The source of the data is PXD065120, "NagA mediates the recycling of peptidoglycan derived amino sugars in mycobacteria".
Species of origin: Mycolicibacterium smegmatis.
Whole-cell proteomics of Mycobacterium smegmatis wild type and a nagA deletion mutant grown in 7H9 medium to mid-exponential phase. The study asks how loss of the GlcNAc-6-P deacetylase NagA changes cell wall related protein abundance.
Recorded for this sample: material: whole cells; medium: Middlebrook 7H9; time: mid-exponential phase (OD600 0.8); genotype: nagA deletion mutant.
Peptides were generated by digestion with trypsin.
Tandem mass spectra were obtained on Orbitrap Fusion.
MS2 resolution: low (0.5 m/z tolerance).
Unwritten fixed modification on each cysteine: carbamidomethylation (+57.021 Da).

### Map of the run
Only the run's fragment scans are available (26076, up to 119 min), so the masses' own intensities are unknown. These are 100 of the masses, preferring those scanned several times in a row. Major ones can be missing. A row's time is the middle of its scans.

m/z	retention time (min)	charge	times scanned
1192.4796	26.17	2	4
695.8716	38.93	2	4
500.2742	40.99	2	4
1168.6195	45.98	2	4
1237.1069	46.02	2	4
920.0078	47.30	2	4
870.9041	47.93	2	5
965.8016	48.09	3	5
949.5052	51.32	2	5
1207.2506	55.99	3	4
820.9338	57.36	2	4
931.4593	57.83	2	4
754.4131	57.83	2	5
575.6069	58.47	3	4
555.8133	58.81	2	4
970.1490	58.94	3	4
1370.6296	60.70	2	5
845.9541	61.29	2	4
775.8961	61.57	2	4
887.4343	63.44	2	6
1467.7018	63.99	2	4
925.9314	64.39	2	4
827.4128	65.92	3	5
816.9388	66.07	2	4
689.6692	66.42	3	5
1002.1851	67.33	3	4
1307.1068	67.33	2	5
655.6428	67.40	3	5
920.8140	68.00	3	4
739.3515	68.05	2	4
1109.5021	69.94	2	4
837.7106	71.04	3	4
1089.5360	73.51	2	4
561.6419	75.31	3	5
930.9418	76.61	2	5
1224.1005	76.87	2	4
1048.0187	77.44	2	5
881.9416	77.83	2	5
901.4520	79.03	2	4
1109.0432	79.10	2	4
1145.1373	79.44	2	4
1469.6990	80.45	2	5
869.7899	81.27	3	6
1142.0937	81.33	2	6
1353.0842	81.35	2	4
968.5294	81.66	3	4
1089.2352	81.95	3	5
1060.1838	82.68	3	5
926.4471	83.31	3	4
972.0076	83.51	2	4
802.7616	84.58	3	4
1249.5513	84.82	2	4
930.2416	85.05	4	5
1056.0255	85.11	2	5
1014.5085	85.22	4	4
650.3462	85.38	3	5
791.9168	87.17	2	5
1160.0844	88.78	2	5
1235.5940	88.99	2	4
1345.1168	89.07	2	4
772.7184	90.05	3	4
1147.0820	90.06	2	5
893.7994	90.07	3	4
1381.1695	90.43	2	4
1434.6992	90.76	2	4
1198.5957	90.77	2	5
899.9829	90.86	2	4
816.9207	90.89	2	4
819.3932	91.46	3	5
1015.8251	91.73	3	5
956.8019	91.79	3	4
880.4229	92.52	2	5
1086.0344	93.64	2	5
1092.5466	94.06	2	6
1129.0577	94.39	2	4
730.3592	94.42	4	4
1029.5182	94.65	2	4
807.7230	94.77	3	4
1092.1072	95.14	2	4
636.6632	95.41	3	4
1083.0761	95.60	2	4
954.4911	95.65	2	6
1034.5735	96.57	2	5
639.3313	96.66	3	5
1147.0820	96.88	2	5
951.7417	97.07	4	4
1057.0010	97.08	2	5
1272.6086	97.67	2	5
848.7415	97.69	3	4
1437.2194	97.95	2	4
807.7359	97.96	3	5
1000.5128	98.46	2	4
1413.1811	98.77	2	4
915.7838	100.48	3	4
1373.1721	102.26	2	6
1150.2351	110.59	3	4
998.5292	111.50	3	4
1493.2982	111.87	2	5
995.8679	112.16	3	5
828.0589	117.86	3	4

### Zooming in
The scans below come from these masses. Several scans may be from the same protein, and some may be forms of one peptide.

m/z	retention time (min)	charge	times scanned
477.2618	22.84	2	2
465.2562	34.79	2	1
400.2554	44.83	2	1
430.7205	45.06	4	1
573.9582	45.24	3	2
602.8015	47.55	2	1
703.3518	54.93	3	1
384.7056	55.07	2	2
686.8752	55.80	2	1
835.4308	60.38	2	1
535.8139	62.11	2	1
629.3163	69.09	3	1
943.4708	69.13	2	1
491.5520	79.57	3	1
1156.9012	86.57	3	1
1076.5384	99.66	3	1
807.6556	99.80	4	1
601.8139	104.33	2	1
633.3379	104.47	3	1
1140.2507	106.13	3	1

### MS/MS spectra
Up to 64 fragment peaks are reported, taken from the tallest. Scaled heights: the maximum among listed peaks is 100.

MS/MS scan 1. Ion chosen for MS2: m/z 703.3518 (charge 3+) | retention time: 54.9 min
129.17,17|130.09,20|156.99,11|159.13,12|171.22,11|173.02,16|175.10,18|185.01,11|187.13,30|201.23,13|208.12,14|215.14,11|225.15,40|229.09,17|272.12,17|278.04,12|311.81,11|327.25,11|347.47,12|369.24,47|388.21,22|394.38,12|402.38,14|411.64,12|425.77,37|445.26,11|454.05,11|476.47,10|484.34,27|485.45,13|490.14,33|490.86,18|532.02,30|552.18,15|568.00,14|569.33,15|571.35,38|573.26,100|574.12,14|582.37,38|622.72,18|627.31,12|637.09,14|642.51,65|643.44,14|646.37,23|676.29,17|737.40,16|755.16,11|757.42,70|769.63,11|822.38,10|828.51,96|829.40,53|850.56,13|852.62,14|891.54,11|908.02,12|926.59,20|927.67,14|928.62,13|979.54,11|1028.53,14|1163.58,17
Ion assignments:
mz,ion
175.10,y(1) +R
484.34,y(4) +PLV
571.35,y(5) +S
642.51,y(6) +A
757.42,y(7) +D
828.51,y(8) +A
1028.53,y(10) +TV
225.15,b(2) +SH
388.21,b(3) +Y
311.81,b(5)++ +PH
737.40,b(6) +D
850.56,b(7) +I
425.77,b(7)++
979.54,b(8) +E
676.29,b(12)++
769.63,b(14)++ +DA
532.02,b(9)-H2O++
1163.58,b(10)-H2O
582.37,b(10)-H2O++
369.24,b(6)++ or y(3)-H2O
643.44,y(6) iso1
829.40,y(8) iso1
Proposed sequence: SHYPHDIETTVADASPLVR
Est. probability: 0.99
Close rivals: none

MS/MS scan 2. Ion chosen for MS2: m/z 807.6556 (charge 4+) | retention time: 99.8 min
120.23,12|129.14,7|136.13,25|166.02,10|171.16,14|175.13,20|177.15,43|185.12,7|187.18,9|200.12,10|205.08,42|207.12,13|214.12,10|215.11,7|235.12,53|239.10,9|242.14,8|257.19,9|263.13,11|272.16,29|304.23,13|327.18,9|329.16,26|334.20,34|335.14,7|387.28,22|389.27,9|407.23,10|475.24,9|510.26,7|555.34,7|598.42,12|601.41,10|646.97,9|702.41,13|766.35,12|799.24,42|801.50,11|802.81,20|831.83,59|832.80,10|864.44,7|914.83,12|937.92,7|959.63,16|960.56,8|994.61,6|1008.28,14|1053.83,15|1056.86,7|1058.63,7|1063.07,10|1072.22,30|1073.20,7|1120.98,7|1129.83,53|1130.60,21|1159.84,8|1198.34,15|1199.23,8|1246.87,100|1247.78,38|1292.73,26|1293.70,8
Ion assignments:
mz,ion
175.13,y(1) +R
387.28,y(3) +IV
601.41,y(5) +VD
801.50,y(7) +SI
914.83,y(16)++
1072.22,y(18)++ +EW
1129.83,y(19)++ +D
1198.34,y(20)++ +H
799.24,y(20)+++
1246.87,y(21)++ +P
831.83,y(21)+++
864.44,y(22)+++ +V
205.08,b(2) +GF
304.23,b(3) +V
257.19,y(2)-NH3
1063.07,y(18)-H2O++
187.18,b(2)-H2O
177.15,a(2)
510.26,a(5)
120.23,immonium F
136.13,immonium Y
Proposed sequence: GFVYAVVPHDEWSEARPEEVESIVDIVR
Est. probability: 0.90
Close rivals: none

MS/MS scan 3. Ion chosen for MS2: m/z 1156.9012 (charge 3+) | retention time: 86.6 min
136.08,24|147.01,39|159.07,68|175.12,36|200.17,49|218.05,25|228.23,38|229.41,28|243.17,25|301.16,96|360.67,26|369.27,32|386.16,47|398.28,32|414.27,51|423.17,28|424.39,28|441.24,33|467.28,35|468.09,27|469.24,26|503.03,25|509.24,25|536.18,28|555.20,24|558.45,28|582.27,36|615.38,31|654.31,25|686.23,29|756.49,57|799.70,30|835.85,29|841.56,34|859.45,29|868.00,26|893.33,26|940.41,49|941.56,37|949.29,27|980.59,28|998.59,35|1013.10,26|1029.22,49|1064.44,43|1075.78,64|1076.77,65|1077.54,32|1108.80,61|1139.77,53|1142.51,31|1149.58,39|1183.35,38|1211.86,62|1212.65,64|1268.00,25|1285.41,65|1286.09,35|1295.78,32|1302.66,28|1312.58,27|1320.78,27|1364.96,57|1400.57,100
Ion assignments:
mz,ion
175.12,y(1) +R
558.45,y(5)
756.49,y(7) +VV
1302.66,y(13)
980.59,y(20)++
1029.22,y(21)++ +P
1183.35,y(25)++
1211.86,y(26)++ +G
1285.41,y(27)++ +F
1320.78,y(28)++ +A
301.16,b(3) +SVN
414.27,b(4) +L
243.17,b(5)++ +A
859.45,b(19)++
228.23,y(2)-H2O
467.28,b(5)-H2O
555.20,b(6)-NH3
159.07,a(2)
654.31,b(7)-NH3 or y(20)+++
136.08,immonium Y
Proposed sequence: SVNLASVASAFGGGGHPHAAGYSATGSADDVVQALAR
Est. probability: 0.90
Close rivals: none

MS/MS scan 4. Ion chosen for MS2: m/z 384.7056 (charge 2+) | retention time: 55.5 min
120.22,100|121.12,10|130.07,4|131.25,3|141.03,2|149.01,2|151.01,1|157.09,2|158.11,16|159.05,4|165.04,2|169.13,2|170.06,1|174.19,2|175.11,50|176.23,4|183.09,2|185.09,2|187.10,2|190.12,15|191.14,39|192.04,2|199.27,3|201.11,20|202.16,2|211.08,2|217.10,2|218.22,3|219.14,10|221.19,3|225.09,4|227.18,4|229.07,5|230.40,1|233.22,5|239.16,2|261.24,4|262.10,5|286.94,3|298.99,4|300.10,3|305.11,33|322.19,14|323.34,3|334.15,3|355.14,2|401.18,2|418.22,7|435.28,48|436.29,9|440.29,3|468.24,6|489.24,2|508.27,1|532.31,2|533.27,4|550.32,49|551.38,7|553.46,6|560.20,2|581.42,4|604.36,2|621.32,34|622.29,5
Ion assignments:
mz,ion
261.24,y(2) +NK
550.32,y(5) +AAF
621.32,y(6) +A
219.14,b(2) +FA
130.07,y(1)-NH3
533.27,y(5)-NH3
201.11,b(2)-H2O
191.14,a(2)
262.10,a(3)
551.38,y(5) iso1
Proposed sequence: FAAAFNK
Est. probability: 0.95
Close rivals: none

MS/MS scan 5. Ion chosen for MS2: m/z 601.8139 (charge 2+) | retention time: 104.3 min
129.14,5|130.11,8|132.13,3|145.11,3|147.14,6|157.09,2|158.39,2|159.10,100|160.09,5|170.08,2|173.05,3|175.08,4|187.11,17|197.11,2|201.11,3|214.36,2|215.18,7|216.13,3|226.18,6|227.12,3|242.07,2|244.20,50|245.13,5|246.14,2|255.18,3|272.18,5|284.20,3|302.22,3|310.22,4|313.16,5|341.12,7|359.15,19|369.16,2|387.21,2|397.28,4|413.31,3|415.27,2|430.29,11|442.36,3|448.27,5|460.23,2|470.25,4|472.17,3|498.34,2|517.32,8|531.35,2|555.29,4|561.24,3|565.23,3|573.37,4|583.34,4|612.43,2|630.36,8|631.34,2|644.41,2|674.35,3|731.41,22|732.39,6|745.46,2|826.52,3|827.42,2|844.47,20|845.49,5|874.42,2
Ion assignments:
mz,ion
147.14,y(1) +K
244.20,y(2) +P
430.29,y(3) +W
517.32,y(4) +S
630.36,y(5) +L
731.41,y(6) +T
844.47,y(7) +L
173.05,b(2) +DG
359.15,b(3) +W
472.17,b(4) +L
573.37,b(5) +T
129.14,y(1)-H2O
130.11,y(1)-NH3
226.18,y(2)-H2O
413.31,y(3)-NH3
826.52,y(7)-H2O
341.12,b(3)-H2O
555.29,b(5)-H2O
145.11,a(2)
159.10,immonium W
631.34,y(5) iso1
732.39,y(6) iso1
845.49,y(7) iso1
Proposed sequence: DGWLTLSWPK
Est. probability: 0.99
Close rivals: none

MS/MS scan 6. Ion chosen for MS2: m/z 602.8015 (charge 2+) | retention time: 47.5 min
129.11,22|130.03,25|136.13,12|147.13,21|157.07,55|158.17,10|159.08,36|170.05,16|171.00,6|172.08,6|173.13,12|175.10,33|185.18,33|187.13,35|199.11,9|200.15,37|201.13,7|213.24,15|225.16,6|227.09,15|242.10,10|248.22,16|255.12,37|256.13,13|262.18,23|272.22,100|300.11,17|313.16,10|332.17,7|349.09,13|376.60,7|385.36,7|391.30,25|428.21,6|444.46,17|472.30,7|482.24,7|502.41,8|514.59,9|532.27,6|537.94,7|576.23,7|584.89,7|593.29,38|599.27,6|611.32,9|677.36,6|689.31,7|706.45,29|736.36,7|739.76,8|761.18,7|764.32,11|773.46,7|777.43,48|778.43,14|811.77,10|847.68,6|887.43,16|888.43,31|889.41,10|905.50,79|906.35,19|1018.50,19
Ion assignments:
mz,ion
175.10,y(1) +R
262.18,y(2) +S
391.30,y(3) +E
593.29,y(5) +SD
706.45,y(6) +L
777.43,y(7) +A
905.50,y(8) +Q
1018.50,y(9) +I
300.11,b(2) +WI
428.21,b(3) +Q
157.07,y(1)-H2O
576.23,y(5)-NH3
689.31,y(6)-NH3
887.43,y(8)-H2O
888.43,y(8)-NH3
482.24,b(4)-NH3
272.22,a(2)
778.43,y(7) iso1
889.41,y(8)-NH3 iso1
906.35,y(8) iso1
Proposed sequence: WIQALSDESR
Est. probability: 0.99
Close rivals: none

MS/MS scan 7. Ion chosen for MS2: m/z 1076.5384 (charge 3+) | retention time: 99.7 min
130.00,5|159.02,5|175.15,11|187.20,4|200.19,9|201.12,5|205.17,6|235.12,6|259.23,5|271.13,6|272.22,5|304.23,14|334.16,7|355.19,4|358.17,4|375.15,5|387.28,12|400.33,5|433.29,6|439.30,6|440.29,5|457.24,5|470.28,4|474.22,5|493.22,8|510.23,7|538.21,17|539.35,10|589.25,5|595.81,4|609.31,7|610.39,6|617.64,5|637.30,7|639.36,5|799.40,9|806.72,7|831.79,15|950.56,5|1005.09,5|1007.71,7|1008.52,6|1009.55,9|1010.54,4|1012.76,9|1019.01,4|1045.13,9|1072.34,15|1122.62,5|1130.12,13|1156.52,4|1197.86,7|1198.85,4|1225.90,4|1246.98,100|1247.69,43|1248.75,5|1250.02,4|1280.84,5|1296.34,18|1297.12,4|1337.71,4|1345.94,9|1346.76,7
Same neutral mass as scan 2, in a different charge state and at about the same time. The peaks in common include scan 2's b(2), b(3), y(1), y(3), y(18)++, y(20)+++, y(21)++ and y(21)+++.
Ion assignments:
mz,ion
175.15,y(1) +R
387.28,y(3) +IV
1007.71,y(17)++
1072.34,y(18)++ +E
799.40,y(20)+++ +HD
1246.98,y(21)++ +P
831.79,y(21)+++
1296.34,y(22)++ +V
1345.94,y(23)++ +V
205.17,b(2) +GF
304.23,b(3) +V
637.30,b(6) +YAV
510.23,a(5)
538.21,b(5) or y(14)+++
159.02,immonium W
Proposed sequence: GFVYAVVPHDEWSEARPEEVESIVDIVR
Est. probability: 0.90
Close rivals: none

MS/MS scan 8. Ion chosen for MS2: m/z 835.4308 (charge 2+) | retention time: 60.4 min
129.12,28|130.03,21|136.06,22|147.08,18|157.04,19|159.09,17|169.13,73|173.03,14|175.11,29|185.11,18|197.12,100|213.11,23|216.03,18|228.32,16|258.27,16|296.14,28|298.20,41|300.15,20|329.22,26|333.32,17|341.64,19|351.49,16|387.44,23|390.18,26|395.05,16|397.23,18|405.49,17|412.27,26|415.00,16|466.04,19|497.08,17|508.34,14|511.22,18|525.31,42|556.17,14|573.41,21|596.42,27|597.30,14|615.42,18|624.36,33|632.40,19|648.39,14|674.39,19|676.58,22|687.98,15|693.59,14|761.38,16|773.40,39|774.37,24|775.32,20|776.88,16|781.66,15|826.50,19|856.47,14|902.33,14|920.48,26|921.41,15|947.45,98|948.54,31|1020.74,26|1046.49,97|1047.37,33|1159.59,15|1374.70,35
Ion assignments:
mz,ion
147.08,y(1) +K
333.32,y(2) +W
390.18,y(3) +G
632.40,y(5) +NQ
761.38,y(6) +E
947.45,y(8) +GE
1046.49,y(9) +V
1159.59,y(10) +L
1374.70,y(12) +TN
687.98,y(12)++
197.12,b(2) +VP
296.14,b(3) +V
397.23,b(4) +T
511.22,b(5) +N
624.36,b(6) +L
129.12,y(1)-H2O
169.13,a(2)
596.42,a(6)
826.50,p-H2O++
159.09,immonium W
948.54,y(8) iso1
1047.37,y(9) iso1
Proposed sequence: VPVTNLVGEENQGWK
Est. probability: 0.99
Close rivals: none

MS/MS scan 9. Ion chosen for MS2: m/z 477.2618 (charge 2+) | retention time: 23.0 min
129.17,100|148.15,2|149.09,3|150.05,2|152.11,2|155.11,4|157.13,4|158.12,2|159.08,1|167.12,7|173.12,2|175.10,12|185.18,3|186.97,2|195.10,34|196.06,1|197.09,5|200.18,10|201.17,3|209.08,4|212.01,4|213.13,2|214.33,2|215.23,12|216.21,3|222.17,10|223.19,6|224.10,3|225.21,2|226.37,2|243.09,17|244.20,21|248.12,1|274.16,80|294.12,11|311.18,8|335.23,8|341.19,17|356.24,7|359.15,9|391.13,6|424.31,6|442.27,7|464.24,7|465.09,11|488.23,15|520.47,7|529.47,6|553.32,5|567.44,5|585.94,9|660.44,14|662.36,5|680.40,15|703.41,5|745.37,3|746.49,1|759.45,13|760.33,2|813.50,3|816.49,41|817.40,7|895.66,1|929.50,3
Ion assignments:
mz,ion
175.10,y(1) +R
274.16,y(2) +V
660.44,y(6)
759.45,y(7) +V
816.49,y(8) +G
195.10,b(2) +HG
294.12,b(3) +V
680.40,b(7)
157.13,y(1)-H2O
442.27,y(4)-H2O
662.36,b(7)-H2O
167.12,a(2)
760.33,y(7) iso1
817.40,y(8) iso1
Proposed sequence: HGVTVADVR
Est. probability: 0.99
Close rivals: none

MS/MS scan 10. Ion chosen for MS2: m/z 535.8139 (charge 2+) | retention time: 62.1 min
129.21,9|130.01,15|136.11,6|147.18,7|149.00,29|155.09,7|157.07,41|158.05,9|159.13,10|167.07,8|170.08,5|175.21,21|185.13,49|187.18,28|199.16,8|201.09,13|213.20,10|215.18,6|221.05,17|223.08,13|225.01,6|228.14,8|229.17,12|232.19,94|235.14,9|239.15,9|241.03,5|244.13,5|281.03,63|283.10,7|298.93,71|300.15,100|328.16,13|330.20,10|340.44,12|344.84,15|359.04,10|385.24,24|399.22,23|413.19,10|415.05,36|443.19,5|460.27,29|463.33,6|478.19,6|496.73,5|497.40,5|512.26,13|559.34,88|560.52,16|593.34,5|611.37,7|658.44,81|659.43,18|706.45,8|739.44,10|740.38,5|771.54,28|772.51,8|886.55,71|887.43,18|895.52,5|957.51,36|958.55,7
Ion assignments:
mz,ion
175.21,y(1) +R
232.19,y(2) +G
460.27,y(4) +ID
559.34,y(5) +V
658.44,y(6) +V
771.54,y(7) +L
886.55,y(8) +D
957.51,y(9) +A
185.13,b(2) +IA
300.15,b(3) +D
413.19,b(4) +L
512.26,b(5) +V
611.37,b(6) +V
215.18,y(2)-NH3
443.19,y(4)-NH3
167.07,b(2)-H2O
593.34,b(6)-H2O
706.45,b(7)-H2O
157.07,a(2)
385.24,a(4)
560.52,y(5) iso1
659.43,y(6) iso1
772.51,y(7) iso1
887.43,y(8) iso1
958.55,y(9) iso1
Proposed sequence: IADLVVIDGR
Est. probability: 0.99
Close rivals: none

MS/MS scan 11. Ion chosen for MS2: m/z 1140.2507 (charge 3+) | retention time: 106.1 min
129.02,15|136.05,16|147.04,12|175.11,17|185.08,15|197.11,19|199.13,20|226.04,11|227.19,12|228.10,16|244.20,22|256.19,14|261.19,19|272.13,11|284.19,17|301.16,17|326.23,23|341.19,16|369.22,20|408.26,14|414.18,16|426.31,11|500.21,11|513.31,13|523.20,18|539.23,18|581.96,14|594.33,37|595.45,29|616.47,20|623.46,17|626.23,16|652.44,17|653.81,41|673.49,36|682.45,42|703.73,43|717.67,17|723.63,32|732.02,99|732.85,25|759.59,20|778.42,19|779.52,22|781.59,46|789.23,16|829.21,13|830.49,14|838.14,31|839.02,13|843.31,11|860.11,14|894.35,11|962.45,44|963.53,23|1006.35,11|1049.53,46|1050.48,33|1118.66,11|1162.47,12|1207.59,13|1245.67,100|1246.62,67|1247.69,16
Ion assignments:
mz,ion
147.04,y(1) +K
261.19,y(2) +N
408.26,y(3) +F
523.20,y(4) +D
594.33,y(5) +A
778.42,y(7) +AI
962.45,y(9) +PS
1049.53,y(10) +S
1245.67,y(12) +PV
623.46,y(12)++
1162.47,b(11)
581.96,b(11)++
682.45,b(13)++ +SN
732.02,b(14)++ +V
781.59,b(15)++ +V
838.14,b(16)++ +L
894.35,b(17)++ +I
244.20,y(2)-NH3
963.53,y(9) iso1
1050.48,y(10) iso1
1246.62,y(12) iso1
Proposed sequence: GVPEHGDEIDLSNVVLIIGSEPVSPSAIADFNK
Est. probability: 0.99
Close rivals: none

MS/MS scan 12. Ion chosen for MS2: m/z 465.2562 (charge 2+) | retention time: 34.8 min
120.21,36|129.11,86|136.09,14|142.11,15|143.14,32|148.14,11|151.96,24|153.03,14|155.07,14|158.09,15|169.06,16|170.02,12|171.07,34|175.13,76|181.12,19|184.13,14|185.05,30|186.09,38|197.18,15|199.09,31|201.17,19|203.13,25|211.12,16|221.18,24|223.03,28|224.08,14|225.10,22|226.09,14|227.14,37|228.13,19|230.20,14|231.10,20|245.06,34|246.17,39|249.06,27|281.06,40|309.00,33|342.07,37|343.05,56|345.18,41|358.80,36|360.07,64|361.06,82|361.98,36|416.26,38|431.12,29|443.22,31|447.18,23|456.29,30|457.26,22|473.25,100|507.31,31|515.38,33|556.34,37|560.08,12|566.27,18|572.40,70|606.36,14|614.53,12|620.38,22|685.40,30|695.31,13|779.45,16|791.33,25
Ion assignments:
mz,ion
175.13,y(1) +R
246.17,y(2) +A
345.18,y(3) +V
473.25,y(4) +Q
572.40,y(5) +V
685.40,y(6) +L
245.06,b(2) +ED
158.09,y(1)-NH3
456.29,p-H2O++
Proposed sequence: EDLVQVAR
Est. probability: 0.99
Close rivals: none

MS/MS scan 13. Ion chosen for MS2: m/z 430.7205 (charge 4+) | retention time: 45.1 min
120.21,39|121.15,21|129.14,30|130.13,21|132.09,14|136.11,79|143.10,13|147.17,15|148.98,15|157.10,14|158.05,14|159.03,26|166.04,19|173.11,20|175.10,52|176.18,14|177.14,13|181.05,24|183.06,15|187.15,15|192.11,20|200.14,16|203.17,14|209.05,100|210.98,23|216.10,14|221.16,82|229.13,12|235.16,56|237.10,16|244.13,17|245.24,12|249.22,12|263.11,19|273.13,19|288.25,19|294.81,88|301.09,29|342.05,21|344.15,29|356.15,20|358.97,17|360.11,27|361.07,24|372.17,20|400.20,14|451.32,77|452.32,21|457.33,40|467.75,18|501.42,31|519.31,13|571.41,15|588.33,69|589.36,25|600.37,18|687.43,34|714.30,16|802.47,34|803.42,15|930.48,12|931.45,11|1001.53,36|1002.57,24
Ion assignments:
mz,ion
175.10,y(1) +R
288.25,y(2) +L
451.32,y(3) +Y
588.33,y(4) +H
294.81,y(4)++
687.43,y(5) +V
802.47,y(6) +D
930.48,y(7) +Q
1001.53,y(8) +A
501.42,y(8)++
249.22,b(2) +TF
457.33,b(4) +AH
229.13,b(4)++
157.10,y(1)-H2O
221.16,a(2)
120.21,immonium F
136.11,immonium Y
452.32,y(3) iso1
589.36,y(4) iso1
803.42,y(6) iso1
1002.57,y(8) iso1
Proposed sequence: TFAHYVAQDVHYLR
Est. probability: 0.99
Close rivals: none

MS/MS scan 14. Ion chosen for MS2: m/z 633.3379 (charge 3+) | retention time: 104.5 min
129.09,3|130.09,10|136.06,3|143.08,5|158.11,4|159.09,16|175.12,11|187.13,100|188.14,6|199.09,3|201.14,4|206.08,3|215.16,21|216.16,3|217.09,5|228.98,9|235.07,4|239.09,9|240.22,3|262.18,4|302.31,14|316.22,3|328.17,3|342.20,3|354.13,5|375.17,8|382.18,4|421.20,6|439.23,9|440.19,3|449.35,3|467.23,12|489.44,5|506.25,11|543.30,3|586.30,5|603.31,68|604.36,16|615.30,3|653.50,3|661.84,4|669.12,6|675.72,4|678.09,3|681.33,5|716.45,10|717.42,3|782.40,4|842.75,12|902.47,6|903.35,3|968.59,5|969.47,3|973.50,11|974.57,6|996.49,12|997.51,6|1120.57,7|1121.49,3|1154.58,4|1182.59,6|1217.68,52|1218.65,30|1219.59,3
Ion assignments:
mz,ion
175.12,y(1) +R
262.18,y(2) +S
375.17,y(3) +L
506.25,y(4) +M
603.31,y(5) +P
302.31,y(5)++
716.45,y(6) +L
902.47,y(7) +W
973.50,y(8) +A
1120.57,y(9) +F
1217.68,y(10) +P
678.09,y(11)++ +H
842.75,y(14)++ +LDT
215.16,b(2) +TL
328.17,b(3) +L
681.33,b(6) +DTH
996.49,b(9) +PFA
1182.59,b(10) +W
158.11,y(1)-NH3
586.30,y(5)-NH3
187.13,a(2)
159.09,immonium W
604.36,y(5) iso1
717.42,y(6) iso1
903.35,y(7) iso1
974.57,y(8) iso1
997.51,b(9) iso1
1121.49,y(9) iso1
1218.65,y(10) iso1
Proposed sequence: TLLDTHPFAWLPMLSR
Est. probability: 0.99
Close rivals: none

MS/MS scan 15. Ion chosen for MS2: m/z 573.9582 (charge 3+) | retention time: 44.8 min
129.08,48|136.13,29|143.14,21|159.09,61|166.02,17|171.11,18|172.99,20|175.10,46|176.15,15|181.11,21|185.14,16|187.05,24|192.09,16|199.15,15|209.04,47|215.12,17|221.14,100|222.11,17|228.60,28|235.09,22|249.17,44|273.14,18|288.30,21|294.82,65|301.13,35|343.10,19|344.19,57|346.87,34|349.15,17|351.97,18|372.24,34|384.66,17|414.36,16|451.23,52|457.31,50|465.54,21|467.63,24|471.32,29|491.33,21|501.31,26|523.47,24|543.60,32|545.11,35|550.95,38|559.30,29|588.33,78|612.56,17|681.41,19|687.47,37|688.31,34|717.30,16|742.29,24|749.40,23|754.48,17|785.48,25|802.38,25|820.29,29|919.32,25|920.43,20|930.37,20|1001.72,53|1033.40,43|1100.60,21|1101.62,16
Same neutral mass as scan 13, in a different charge state and at about the same time. Shared peaks include scan 13's y(3), y(4), y(4)++, y(5), y(6), y(7), y(8) and y(8)++.
Ion assignments:
mz,ion
175.10,y(1) +R
288.30,y(2) +L
451.23,y(3) +Y
588.33,y(4) +H
294.82,y(4)++
687.47,y(5) +V
344.19,y(5)++
802.38,y(6) +D
930.37,y(7) +Q
1001.72,y(8) +A
501.31,y(8)++
1100.60,y(9) +V
550.95,y(9)++
249.17,b(2) +TF
457.31,b(4) +AH
1033.40,b(9)
717.30,b(12)++ +VHY
785.48,y(6)-NH3
221.14,a(2)
136.13,immonium Y
1101.62,y(9) iso1
Proposed sequence: TFAHYVAQDVHYLR
Est. probability: 0.99
Close rivals: none

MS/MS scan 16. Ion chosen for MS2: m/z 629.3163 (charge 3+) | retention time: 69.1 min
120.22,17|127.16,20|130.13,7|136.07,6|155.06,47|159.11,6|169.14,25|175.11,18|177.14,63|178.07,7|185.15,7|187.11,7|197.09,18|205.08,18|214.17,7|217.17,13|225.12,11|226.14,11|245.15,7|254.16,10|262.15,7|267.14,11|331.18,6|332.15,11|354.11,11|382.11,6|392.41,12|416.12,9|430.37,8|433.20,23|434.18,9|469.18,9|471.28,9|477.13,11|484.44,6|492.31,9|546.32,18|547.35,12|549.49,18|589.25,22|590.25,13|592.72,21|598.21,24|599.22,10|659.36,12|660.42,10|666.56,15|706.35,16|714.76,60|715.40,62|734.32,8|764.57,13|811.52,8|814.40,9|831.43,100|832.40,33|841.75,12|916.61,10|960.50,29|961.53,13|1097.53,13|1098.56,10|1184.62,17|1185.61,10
Ion assignments:
mz,ion
175.11,y(1) +R
492.31,y(4) +GFL
734.32,y(6) +NQ
831.43,y(7) +P
960.50,y(8) +E
1097.53,y(9) +H
549.49,y(9)++
1184.62,y(10) +S
592.72,y(10)++
666.56,y(11)++ +F
714.76,y(12)++ +P
477.13,y(12)+++
764.57,y(13)++ +V
841.75,y(15)++ +GP
205.08,b(2) +GF
262.15,b(3) +G
814.40,y(7)-NH3
187.11,b(2)-H2O
177.14,a(2)
331.18,a(4)
120.22,immonium F
832.40,y(7) iso1
961.53,y(8) iso1
1098.56,y(9) iso1
1185.61,y(10) iso1
Proposed sequence: GFGPVPFSHEPNQGFLR
Est. probability: 0.99
Close rivals: none

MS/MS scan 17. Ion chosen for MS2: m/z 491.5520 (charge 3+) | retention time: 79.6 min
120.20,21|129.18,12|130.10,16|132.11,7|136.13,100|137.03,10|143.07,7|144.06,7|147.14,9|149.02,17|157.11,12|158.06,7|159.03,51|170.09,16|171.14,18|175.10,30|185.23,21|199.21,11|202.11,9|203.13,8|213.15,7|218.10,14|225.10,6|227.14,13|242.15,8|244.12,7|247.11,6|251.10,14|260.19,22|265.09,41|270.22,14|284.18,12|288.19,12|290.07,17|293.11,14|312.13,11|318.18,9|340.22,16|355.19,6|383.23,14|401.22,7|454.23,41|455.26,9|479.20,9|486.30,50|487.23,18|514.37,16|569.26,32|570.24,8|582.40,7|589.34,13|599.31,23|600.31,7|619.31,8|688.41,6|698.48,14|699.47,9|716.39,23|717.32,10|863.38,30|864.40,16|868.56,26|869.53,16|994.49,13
Ion assignments:
mz,ion
175.10,y(1) +R
312.13,y(2) +H
383.23,y(3) +A
454.23,y(4) +A
569.26,y(5) +D
716.39,y(6) +F
863.38,y(7) +F
994.49,y(8) +M
293.11,b(2) +YE
479.20,b(3) +W
265.09,a(2)
120.20,immonium F
136.13,immonium Y
159.03,immonium W
455.26,y(4) iso1
570.24,y(5) iso1
717.32,y(6) iso1
864.40,y(7) iso1
Proposed sequence: YEWMFFDAAHR
Est. probability: 0.99
Close rivals: none

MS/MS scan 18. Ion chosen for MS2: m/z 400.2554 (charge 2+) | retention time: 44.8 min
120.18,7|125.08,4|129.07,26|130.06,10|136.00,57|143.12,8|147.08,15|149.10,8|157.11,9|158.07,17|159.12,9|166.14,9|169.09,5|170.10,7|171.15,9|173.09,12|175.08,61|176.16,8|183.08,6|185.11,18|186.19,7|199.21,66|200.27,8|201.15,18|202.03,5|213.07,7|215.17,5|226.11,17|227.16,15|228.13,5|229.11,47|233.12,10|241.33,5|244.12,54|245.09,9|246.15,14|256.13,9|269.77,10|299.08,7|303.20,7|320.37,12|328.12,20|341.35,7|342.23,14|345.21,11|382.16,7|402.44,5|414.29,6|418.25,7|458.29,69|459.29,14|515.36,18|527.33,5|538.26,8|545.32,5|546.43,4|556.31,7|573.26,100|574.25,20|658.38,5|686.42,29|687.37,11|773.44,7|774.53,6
Ion assignments:
mz,ion
175.08,y(1) +R
345.21,y(3) +GL
458.29,y(4) +L
573.26,y(5) +D
686.42,y(6) +L
227.16,b(2) +LL
342.23,b(3) +D
157.11,y(1)-H2O
158.07,y(1)-NH3
556.31,y(5)-NH3
199.21,a(2)
459.29,y(4) iso1
574.25,y(5) iso1
687.37,y(6) iso1
Proposed sequence: LLDLGLR
Est. probability: 0.70
Close rivals: IIDLVAR, probability 0.10
More than one sequence is compatible with the scan.

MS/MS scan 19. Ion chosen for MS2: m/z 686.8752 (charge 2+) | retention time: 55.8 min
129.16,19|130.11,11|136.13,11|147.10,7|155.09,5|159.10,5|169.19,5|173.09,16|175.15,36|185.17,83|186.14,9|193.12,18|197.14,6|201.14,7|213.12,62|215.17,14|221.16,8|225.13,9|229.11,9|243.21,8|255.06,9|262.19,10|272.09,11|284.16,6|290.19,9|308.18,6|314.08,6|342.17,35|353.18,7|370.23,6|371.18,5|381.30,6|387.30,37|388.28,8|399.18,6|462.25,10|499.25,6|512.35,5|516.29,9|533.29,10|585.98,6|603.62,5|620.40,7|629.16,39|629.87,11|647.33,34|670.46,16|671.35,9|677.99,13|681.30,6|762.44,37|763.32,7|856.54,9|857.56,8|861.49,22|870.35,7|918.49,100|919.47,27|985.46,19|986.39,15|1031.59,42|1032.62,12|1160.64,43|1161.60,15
Ion assignments:
mz,ion
175.15,y(1) +R
262.19,y(2) +S
462.25,y(4) +SI
533.29,y(5) +A
647.33,y(6) +N
762.44,y(7) +D
861.49,y(8) +V
918.49,y(9) +G
1031.59,y(10) +L
1160.64,y(11) +E
213.12,b(2) +LV
342.17,b(3) +E
512.35,b(5) +LG
185.17,a(2)
516.29,y(5)-NH3 or y(10)++
677.99,p-H2O++
763.32,y(7) iso1
919.47,y(9) iso1
1032.62,y(10) iso1
1161.60,y(11) iso1
Proposed sequence: LVELGVDNASISR
Est. probability: 0.99
Close rivals: none

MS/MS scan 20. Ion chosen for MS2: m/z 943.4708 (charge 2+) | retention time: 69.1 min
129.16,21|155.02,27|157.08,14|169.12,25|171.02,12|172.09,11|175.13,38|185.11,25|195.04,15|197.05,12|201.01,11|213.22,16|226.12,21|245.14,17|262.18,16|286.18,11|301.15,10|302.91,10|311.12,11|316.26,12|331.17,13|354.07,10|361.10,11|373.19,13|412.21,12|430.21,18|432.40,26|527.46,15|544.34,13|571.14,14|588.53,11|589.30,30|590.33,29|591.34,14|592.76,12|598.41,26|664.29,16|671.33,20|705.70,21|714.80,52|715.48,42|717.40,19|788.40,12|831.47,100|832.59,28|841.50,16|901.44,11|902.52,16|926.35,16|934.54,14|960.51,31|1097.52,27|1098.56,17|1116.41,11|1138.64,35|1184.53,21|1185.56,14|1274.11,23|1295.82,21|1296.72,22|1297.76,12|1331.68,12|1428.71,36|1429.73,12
Same neutral mass as scan 16, at another charge and at about the same time. The peaks in common include scan 16's y(1), y(7), y(8), y(9), y(10), y(10)++, y(12)++ and y(15)++.
Ion assignments:
mz,ion
175.13,y(1) +R
831.47,y(7)
960.51,y(8) +E
1097.52,y(9) +H
1184.53,y(10) +S
592.76,y(10)++
1331.68,y(11) +F
1428.71,y(12) +P
714.80,y(12)++
841.50,y(15)++ +GPV
262.18,b(3) +GFG
926.35,b(9)
157.08,y(1)-H2O
717.40,y(6)-NH3
331.17,a(4)
430.21,a(5)
934.54,p-H2O++
832.59,y(7) iso1
1098.56,y(9) iso1
1185.56,y(10) iso1
1429.73,y(12) iso1
Proposed sequence: GFGPVPFSHEPNQGFLR
Est. probability: 0.99
Close rivals: none

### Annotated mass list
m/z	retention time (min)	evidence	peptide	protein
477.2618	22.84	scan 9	HGVTVADVR	Acyl-AMP synthetase (I7G1Y7)
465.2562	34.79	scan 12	EDLVQVAR	RNA polymerase sigma-F factor (A0QTD8)
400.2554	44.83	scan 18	LLDLGLR (uncertain)	rpsA, if the peptide is right
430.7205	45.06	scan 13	TFAHYVAQDVHYLR	Aminopyrimidine aminohydrolase (A0QXZ4)
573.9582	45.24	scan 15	TFAHYVAQDVHYLR	Aminopyrimidine aminohydrolase (A0QXZ4)
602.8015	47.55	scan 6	WIQALSDESR	Acyl-AMP synthetase (I7G1Y7)
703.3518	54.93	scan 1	SHYPHDIETTVADASPLVR	Acyl-AMP synthetase (I7G1Y7)
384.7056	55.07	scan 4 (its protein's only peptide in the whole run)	FAAAFNK	Uncharacterized protein (A0QY52) (rests on one peptide)
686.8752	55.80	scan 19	LVELGVDNASISR	DHH family protein (A0QVM9)
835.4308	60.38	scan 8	VPVTNLVGEENQGWK	Acyl-CoA dehydrogenase (A0R4P4)
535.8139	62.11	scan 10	IADLVVIDGR	Acyl-AMP synthetase (I7G1Y7)
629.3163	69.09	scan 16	GFGPVPFSHEPNQGFLR	DUF3151 domain-containing protein (I7FE87)
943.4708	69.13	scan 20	GFGPVPFSHEPNQGFLR	DUF3151 domain-containing protein (I7FE87)
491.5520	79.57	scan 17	YEWMFFDAAHR	Aminopyrimidine aminohydrolase (A0QXZ4)
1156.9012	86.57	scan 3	SVNLASVASAFGGGGHPHAAGYSATGSADDVVQALAR	DHH family protein (A0QVM9)
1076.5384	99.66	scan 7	GFVYAVVPHDEWSEARPEEVESIVDIVR	DHH family protein (A0QVM9)
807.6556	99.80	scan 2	GFVYAVVPHDEWSEARPEEVESIVDIVR	DHH family protein (A0QVM9)
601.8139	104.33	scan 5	DGWLTLSWPK	Acyl-CoA dehydrogenase (A0R4P4)
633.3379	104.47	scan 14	TLLDTHPFAWLPMLSR	DHH family protein (A0QVM9)
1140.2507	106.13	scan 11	GVPEHGDEIDLSNVVLIIGSEPVSPSAIADFNK	Acyl-AMP synthetase (I7G1Y7)

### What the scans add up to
- Scans 1, 6, 9, 10 and 11: 5 peptides of Acyl-AMP synthetase (MSMEI_3384, I7G1Y7). These scans cover residues 276-285, 305-337, 495-523 and 579-587 of its 619 residues.
- Scans 2, 3, 7, 14 and 19: 4 peptides of DHH family protein (MSMEG_2630, A0QVM9). These scans cover residues 203-231, 247-274 and 301-337 of its 340 residues.
- Scans 5 and 8: 2 peptides of Acyl-CoA dehydrogenase (MSMEG_5906, A0R4P4). These scans cover residues 55-64 and 221-235 of its 392 residues.
- Scans 13, 15 and 17: 2 peptides of Aminopyrimidine aminohydrolase (MSMEG_3478, A0QXZ4). These scans cover residues 59-72 and 227-237 of its 243 residues.